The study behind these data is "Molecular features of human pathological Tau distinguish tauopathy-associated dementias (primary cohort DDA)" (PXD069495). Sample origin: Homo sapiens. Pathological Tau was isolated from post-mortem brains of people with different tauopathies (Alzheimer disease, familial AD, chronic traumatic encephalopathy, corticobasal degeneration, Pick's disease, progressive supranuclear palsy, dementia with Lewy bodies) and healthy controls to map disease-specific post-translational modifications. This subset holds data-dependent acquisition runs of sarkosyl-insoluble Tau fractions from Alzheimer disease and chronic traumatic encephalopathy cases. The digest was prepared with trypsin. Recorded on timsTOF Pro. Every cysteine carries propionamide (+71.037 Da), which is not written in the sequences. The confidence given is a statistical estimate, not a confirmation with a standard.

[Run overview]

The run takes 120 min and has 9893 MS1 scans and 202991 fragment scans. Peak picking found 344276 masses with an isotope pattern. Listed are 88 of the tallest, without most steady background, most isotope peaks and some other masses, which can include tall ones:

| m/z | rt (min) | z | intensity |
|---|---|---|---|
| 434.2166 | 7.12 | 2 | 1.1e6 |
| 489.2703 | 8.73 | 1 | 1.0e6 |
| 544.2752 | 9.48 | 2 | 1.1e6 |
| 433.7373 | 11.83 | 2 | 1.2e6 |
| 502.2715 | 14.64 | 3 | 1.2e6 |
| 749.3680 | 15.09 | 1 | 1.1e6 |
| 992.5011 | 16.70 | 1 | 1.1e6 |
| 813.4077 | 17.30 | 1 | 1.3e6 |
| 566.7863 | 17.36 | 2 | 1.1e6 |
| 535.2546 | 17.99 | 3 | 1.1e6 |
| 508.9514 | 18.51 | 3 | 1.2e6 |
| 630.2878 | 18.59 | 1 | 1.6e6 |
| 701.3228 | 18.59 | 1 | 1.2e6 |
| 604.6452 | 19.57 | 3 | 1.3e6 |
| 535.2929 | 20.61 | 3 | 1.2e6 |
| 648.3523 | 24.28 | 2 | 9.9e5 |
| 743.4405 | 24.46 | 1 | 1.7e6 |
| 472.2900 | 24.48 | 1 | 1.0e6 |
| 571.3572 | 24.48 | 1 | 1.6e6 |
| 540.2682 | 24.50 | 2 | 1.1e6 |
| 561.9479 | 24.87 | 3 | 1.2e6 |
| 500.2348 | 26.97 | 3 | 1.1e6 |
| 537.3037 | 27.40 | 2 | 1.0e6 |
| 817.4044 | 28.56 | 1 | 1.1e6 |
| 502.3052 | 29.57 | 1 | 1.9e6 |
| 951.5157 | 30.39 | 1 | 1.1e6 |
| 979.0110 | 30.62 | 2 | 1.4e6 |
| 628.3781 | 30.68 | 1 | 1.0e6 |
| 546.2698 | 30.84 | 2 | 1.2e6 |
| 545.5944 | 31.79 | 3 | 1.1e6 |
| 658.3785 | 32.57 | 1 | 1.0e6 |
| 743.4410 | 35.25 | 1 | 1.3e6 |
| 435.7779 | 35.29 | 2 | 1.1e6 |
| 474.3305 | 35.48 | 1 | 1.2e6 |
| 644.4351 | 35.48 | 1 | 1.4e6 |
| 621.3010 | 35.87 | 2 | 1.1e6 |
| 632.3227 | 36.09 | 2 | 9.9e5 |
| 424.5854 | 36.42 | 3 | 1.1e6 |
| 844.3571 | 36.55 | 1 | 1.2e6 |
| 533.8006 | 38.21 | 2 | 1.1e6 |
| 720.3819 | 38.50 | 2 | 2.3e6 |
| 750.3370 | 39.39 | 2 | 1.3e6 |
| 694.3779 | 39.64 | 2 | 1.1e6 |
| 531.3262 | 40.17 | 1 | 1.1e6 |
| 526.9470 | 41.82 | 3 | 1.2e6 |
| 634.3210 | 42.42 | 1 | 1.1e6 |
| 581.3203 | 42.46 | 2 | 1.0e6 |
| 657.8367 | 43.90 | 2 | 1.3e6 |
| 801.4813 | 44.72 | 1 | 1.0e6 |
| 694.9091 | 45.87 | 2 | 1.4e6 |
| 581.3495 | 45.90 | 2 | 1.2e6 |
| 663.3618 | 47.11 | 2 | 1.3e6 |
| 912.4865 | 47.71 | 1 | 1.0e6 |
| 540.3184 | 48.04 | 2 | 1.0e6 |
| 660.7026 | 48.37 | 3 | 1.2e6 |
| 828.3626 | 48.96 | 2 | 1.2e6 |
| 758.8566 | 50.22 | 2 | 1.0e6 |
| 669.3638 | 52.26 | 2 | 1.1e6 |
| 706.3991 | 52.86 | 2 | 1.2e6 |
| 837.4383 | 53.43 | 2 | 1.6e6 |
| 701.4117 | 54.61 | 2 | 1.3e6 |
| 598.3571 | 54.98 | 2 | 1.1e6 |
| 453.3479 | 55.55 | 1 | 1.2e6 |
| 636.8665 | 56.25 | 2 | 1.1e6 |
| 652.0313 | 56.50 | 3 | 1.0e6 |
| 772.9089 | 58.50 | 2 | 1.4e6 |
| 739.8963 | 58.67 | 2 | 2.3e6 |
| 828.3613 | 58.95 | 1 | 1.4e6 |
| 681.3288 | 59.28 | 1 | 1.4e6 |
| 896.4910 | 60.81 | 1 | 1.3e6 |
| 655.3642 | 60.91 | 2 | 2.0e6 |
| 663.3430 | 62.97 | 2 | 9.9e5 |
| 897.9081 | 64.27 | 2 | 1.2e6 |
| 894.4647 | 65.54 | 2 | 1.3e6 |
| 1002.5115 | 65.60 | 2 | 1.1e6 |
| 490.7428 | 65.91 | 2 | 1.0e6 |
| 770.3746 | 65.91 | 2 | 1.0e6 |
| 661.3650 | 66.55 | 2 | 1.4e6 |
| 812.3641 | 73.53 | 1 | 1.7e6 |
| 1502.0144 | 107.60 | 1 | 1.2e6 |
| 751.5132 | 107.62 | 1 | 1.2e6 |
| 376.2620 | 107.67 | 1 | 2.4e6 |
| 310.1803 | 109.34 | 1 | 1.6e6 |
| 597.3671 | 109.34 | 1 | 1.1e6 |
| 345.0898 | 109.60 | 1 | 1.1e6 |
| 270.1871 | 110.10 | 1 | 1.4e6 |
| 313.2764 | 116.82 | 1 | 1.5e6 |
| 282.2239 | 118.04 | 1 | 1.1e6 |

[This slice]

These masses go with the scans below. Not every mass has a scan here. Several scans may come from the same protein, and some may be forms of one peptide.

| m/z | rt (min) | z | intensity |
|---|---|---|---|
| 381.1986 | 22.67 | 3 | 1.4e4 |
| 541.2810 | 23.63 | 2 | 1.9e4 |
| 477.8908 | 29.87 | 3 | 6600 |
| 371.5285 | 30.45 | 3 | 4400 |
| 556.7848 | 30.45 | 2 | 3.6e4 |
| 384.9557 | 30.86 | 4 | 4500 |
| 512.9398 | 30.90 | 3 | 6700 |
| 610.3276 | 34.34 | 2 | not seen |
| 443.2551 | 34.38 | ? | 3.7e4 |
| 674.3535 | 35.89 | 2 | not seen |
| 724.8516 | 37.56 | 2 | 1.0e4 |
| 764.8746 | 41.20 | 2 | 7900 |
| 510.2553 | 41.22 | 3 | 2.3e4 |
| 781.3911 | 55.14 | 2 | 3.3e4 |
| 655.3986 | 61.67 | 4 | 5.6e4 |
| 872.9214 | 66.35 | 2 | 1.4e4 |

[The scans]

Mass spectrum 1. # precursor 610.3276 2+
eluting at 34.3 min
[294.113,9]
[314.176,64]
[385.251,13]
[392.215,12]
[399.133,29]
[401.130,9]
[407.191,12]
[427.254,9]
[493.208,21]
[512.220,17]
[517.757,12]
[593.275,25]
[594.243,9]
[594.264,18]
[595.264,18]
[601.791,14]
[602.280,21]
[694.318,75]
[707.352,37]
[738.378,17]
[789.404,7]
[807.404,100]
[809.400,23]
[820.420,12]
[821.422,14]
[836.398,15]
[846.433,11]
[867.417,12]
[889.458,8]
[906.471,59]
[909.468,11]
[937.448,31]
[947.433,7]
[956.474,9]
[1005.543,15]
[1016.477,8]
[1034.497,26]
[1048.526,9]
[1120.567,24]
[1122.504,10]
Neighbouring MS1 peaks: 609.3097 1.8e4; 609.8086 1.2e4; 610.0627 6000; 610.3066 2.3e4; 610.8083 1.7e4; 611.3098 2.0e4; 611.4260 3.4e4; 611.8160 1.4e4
What each peak is: 314.176 -> b3; 427.254 -> int DVVI; 593.275 -> y5; 694.318 -> y6; 789.404 -> y7-H2O; 807.404 -> y7; 889.458 -> y8-NH3; 906.471 -> y8; 1005.543 -> y9; 1120.567 -> y10
Leading candidate: VDVVITCTGNK
ID confidence: 99%
From: S-adenosylhomocysteine hydrolase-like protein 1 (AHCYL1, O43865)

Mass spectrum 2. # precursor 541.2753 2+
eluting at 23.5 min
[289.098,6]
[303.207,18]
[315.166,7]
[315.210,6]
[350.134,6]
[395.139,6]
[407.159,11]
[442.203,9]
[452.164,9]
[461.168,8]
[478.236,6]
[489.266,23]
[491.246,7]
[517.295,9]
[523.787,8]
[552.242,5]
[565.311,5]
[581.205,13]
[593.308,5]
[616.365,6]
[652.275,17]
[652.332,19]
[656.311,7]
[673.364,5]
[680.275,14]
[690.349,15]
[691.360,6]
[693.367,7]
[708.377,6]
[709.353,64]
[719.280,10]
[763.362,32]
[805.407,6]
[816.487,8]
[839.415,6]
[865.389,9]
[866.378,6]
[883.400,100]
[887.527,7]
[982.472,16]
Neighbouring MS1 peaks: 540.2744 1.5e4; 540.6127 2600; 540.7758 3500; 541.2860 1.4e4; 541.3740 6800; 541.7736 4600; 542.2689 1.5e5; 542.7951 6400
What each peak is: 303.207 -> y3; 350.134 -> int YGE; 395.139 -> int CGY; 407.159 -> int GYGE; 442.203 -> y8 2+; 452.164 -> int CGYG; 489.266 -> y5; 652.332 -> y6; 709.353 -> y7; 865.389 -> y8-H2O; 866.378 -> y8-NH3; 883.400 -> y8; 982.472 -> y9
Leading candidate: VVCGYGEVGK
ID confidence: 99%
From: S-adenosylhomocysteine hydrolase-like protein 1 (AHCYL1, O43865) (or a close relative)

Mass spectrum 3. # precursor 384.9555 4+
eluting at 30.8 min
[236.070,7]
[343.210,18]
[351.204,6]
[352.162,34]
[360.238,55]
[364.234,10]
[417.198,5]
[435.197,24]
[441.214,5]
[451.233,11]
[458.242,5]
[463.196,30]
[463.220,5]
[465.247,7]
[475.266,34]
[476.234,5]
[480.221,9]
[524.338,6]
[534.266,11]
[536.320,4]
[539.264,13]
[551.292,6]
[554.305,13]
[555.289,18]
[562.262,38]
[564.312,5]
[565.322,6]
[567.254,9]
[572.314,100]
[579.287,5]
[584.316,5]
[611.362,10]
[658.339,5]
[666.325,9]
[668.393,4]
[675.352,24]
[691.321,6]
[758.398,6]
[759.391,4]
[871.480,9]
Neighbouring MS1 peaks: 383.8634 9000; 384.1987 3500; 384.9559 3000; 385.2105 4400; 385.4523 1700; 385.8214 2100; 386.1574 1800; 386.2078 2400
What each peak is: 343.210 -> y3-NH3; 352.162 -> int VDH; 360.238 -> y3; 451.233 -> int VDHV; 458.242 -> y4-NH3; 465.247 -> int DHVI; 475.266 -> y4; 480.221 -> int QVDH; 554.305 -> y9 2+; 555.289 -> y5-NH3; 567.254 -> b5; 572.314 -> y5; 666.325 -> b6; 758.398 -> y6; 871.480 -> y7
Leading candidate: SQVDHVIWPDGKR
ID confidence: 99%
From: S-adenosylhomocysteine hydrolase-like protein 1 (AHCYL1, O43865) (or a close relative)

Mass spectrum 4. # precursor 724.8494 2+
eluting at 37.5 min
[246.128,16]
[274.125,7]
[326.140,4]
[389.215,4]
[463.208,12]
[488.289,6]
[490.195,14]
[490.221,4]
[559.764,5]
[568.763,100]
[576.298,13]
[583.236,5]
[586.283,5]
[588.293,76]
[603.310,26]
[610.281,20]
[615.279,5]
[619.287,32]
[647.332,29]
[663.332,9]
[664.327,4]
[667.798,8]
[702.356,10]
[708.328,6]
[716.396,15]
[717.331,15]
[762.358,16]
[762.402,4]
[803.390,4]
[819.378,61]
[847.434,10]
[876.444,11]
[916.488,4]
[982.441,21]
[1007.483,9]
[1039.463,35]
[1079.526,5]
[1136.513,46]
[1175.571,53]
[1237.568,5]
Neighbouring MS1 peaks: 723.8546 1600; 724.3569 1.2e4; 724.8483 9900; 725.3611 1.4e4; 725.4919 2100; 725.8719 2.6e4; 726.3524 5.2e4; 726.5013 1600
What each peak is: 246.128 -> a2; 274.125 -> b2; 588.293 -> y11 2+; 663.332 -> y6; 762.402 -> y7; 876.444 -> y8; 1007.483 -> y9; 1175.571 -> y11
Leading candidate: CVPAMNVNDSVTK
ID confidence: 90%
From: S-adenosylhomocysteine hydrolase-like protein 1 (AHCYL1, O43865) (or a close relative)

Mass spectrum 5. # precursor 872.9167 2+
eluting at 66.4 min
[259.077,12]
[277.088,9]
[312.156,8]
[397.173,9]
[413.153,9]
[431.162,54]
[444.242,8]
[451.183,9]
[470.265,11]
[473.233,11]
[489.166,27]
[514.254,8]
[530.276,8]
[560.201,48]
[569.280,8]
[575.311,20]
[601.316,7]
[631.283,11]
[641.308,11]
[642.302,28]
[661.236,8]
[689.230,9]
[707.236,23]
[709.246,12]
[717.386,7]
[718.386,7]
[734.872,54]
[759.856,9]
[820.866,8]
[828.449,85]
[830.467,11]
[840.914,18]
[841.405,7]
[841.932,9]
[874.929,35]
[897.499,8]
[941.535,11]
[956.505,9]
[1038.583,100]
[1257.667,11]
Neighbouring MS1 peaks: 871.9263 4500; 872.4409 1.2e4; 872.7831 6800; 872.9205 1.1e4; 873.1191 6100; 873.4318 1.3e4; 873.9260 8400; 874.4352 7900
What each peak is: 259.077 -> b2-H2O; 277.088 -> b2; 431.162 -> int M[Oxidation]PDA; 489.166 -> b4; 560.201 -> b5; 575.311 -> y5; 689.230 -> b6-H2O; 707.236 -> b6; 734.872 -> y14 2+; 828.449 -> y8; 840.914 -> p-CH4SO 2+; 941.535 -> y9; 1038.583 -> y10
Leading candidate: [Acetyl]-SM[Oxidation]PDAM[Oxidation]PLPGVGEELK
ID confidence: 90%
From: S-adenosylhomocysteine hydrolase-like protein 1 (AHCYL1, O43865)

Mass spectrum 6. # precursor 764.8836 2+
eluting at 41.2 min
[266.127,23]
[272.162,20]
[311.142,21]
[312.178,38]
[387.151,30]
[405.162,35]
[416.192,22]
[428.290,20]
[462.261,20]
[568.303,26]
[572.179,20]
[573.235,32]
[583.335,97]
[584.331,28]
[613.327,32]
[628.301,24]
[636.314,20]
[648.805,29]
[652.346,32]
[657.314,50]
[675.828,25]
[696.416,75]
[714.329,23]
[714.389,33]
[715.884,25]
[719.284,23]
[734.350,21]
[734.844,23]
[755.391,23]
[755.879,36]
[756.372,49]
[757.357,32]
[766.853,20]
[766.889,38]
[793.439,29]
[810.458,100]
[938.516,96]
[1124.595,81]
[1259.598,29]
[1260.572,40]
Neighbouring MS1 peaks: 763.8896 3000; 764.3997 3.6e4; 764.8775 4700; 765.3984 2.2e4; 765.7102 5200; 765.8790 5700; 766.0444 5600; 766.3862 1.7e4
What each peak is: 272.162 -> int LGT; 312.178 -> y2; 387.151 -> b4-H2O; 405.162 -> b4; 416.192 -> int TWQ; 573.235 -> b5-H2O; 583.335 -> y5; 613.327 -> y10 2+; 696.416 -> y6; 755.879 -> p-H2O 2+; 756.372 -> p-NH3 2+; 793.439 -> y7-NH3; 810.458 -> y7; 938.516 -> y8; 1124.595 -> y9
Leading candidate: SSETWQNLGTLHR
ID confidence: 99%
From: Putative protein-lysine deacylase ABHD14B (ABHD14B, Q96IU4)

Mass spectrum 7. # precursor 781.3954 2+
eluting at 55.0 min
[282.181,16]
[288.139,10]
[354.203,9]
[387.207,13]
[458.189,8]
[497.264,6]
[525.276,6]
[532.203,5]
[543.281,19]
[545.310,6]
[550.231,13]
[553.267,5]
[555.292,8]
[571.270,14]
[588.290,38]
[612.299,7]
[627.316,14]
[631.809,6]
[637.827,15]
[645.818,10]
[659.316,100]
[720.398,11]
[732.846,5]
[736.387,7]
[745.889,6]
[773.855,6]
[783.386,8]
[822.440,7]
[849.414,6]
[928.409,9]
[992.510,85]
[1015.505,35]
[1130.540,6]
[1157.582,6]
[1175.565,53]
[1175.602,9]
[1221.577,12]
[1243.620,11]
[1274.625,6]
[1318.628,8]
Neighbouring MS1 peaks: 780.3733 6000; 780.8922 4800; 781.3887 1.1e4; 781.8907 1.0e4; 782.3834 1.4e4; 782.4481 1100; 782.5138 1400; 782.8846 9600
Against scan 4, the neutral mass is about 113.09 Da heavier. The peaks in common include that scan's y11 and y11 2+. Shifted by that mass: that scan's b2 to 387.207 (b3 here).
What each peak is: 288.139 -> b2; 387.207 -> b3; 555.292 -> b5; 588.290 -> y11 2+; 637.827 -> y12 2+; 1157.582 -> y11-H2O; 1175.565 -> y11; 1274.625 -> y12
Leading candidate: LCVPAMNVNDSVTK
ID confidence: 60%
From: S-adenosylhomocysteine hydrolase-like protein 1 (AHCYL1, O43865) (or a close relative), if the peptide is right

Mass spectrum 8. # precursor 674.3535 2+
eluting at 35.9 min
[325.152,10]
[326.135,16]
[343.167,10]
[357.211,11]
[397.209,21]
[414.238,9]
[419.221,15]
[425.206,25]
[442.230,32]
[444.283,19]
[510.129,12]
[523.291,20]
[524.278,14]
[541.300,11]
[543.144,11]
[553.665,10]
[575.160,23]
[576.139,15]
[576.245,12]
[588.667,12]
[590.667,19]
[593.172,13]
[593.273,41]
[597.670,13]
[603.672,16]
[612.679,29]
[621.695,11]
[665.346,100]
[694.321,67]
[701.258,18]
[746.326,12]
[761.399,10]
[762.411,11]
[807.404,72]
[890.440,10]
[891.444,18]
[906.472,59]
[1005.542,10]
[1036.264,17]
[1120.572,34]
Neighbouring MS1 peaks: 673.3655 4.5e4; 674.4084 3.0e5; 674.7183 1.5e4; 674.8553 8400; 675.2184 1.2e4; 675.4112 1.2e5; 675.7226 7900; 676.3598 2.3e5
Relative to scan 1, this peptide measures about 128.05 Da heavier. The peaks in common include that scan's y5, y6, y7, y8, y9 and y10. Moved by the same mass: scan 1's b3 to 442.230 (b4 here).
What each peak is: 325.152 -> b3-H2O; 326.135 -> b3-NH3; 343.167 -> b3; 414.238 -> a4; 419.221 -> y4; 425.206 -> b4-NH3; 442.230 -> b4; 523.291 -> b5-H2O; 524.278 -> b5-NH3; 541.300 -> b5; 576.245 -> y5-NH3; 593.273 -> y5; 665.346 -> p-H2O 2+; 694.321 -> y6; 807.404 -> y7; 906.472 -> y8; 1005.542 -> y9; 1120.572 -> y10
Leading candidate: QVDVVITCTGNK
ID confidence: 99%
From: S-adenosylhomocysteine hydrolase-like protein 1 (AHCYL1, O43865)

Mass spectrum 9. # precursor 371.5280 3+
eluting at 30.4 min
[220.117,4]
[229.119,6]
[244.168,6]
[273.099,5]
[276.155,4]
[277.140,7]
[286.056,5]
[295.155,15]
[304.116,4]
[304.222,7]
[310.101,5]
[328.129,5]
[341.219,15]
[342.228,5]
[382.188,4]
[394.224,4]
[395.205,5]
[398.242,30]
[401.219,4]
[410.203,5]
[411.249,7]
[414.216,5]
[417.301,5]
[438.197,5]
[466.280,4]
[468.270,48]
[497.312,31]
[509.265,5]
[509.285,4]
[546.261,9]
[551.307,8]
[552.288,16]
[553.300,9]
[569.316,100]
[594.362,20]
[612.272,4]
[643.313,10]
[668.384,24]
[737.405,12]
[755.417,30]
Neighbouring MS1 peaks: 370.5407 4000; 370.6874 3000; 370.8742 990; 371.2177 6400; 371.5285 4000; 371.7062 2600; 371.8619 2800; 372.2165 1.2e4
What each peak is: 229.119 -> b2; 276.155 -> y5-H2O 2+; 295.155 -> y2-NH3; 394.224 -> y3-NH3; 395.205 -> int TGVH; 411.249 -> y3; 468.270 -> y4; 551.307 -> y5-H2O; 552.288 -> y5-NH3; 569.316 -> y5; 668.384 -> y6; 737.405 -> y7-H2O; 755.417 -> y7
Leading candidate: VEESVTGVHR
ID confidence: 99%
From: S-adenosylhomocysteine hydrolase-like protein 1 (AHCYL1, O43865) (or a close relative)

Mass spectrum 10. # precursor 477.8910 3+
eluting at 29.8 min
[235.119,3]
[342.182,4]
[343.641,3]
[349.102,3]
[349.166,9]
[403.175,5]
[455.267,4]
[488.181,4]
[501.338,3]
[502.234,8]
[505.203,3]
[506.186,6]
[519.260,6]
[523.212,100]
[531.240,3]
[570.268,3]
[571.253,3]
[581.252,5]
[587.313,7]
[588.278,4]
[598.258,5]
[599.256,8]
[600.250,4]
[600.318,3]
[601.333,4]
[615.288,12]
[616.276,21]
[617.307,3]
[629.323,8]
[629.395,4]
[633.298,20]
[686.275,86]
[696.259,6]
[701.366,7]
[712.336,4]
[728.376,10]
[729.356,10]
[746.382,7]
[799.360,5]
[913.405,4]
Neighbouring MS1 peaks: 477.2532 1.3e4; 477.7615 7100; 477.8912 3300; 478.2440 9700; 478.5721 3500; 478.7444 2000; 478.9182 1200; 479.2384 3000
What each peak is: 343.641 -> y4 2+; 349.102 -> int CC; 349.166 -> y2; 502.234 -> b4-NH3; 505.203 -> y3-H2O; 506.186 -> y3-NH3; 519.260 -> b4; 523.212 -> y3; 615.288 -> b5-H2O; 616.276 -> b5-NH3; 633.298 -> b5; 686.275 -> y4; 728.376 -> b6-H2O; 729.356 -> b6-NH3; 746.382 -> b6; 799.360 -> y5; 913.405 -> y6
Leading candidate: QKFDNLYCCR
ID confidence: 99%
From: S-adenosylhomocysteine hydrolase-like protein 1 (AHCYL1, O43865) (or a close relative)

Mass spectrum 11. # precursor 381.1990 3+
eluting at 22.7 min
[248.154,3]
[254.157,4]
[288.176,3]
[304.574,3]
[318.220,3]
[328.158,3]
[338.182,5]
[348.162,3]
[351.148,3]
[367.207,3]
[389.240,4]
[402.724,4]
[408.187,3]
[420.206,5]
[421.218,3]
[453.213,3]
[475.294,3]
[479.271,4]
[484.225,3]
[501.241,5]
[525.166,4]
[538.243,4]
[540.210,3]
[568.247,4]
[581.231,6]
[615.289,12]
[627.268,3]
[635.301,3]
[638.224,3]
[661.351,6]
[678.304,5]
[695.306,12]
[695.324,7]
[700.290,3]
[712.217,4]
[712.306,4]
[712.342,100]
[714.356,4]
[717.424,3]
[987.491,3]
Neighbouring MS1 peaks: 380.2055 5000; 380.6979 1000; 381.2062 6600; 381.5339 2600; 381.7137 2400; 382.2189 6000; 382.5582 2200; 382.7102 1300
What each peak is: 338.182 -> y2; 348.162 -> y5-NH3 2+; 484.225 -> y3-NH3; 501.241 -> y3; 615.289 -> y4; 695.306 -> y5-NH3; 712.342 -> y5; 987.491 -> y7
Leading candidate: GPFKPNYYR
ID confidence: 99%
From: S-adenosylhomocysteine hydrolase-like protein 1 (AHCYL1, O43865) (or a close relative)

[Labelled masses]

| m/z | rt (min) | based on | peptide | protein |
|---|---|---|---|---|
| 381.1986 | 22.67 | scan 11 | GPFKPNYYR | AHCYL1 (or a close relative) |
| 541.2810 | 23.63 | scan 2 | VVCGYGEVGK | AHCYL1 (or a close relative) |
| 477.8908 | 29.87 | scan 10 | QKFDNLYCCR | AHCYL1 (or a close relative) |
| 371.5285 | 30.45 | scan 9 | VEESVTGVHR | AHCYL1 (or a close relative) |
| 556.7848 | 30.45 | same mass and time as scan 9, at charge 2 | VEESVTGVHR | AHCYL1 (or a close relative) |
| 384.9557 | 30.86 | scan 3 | SQVDHVIWPDGKR | AHCYL1 (or a close relative) |
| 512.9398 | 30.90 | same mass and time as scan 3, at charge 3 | SQVDHVIWPDGKR | AHCYL1 (or a close relative) |
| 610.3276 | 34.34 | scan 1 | VDVVITCTGNK | AHCYL1 |
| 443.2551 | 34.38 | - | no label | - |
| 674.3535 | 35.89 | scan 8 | QVDVVITCTGNK | AHCYL1 |
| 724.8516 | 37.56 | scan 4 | CVPAMNVNDSVTK | AHCYL1 (or a close relative) |
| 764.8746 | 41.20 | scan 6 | SSETWQNLGTLHR | ABHD14B |
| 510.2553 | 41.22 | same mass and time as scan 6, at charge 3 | SSETWQNLGTLHR | ABHD14B |
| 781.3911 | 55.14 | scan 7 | LCVPAMNVNDSVTK (uncertain) | AHCYL1 (or a close relative), if the peptide is right |
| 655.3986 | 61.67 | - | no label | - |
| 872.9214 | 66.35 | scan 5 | [Acetyl]-SM[Oxidation]PDAM[Oxidation]PLPGVGEELK | AHCYL1 |

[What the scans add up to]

- Scans 1, 2, 3, 4, 5, 8, 9, 10 and 11: 9 peptides of S-adenosylhomocysteine hydrolase-like protein 1 (AHCYL1, O43865). These scans cover residues 2-17, 252-261, 272-294, 315-324, 366-377, 421-433 and 521-529 of its 530 residues. 6 of the peptides could also come from a close relative. Scan 7 may belong here too.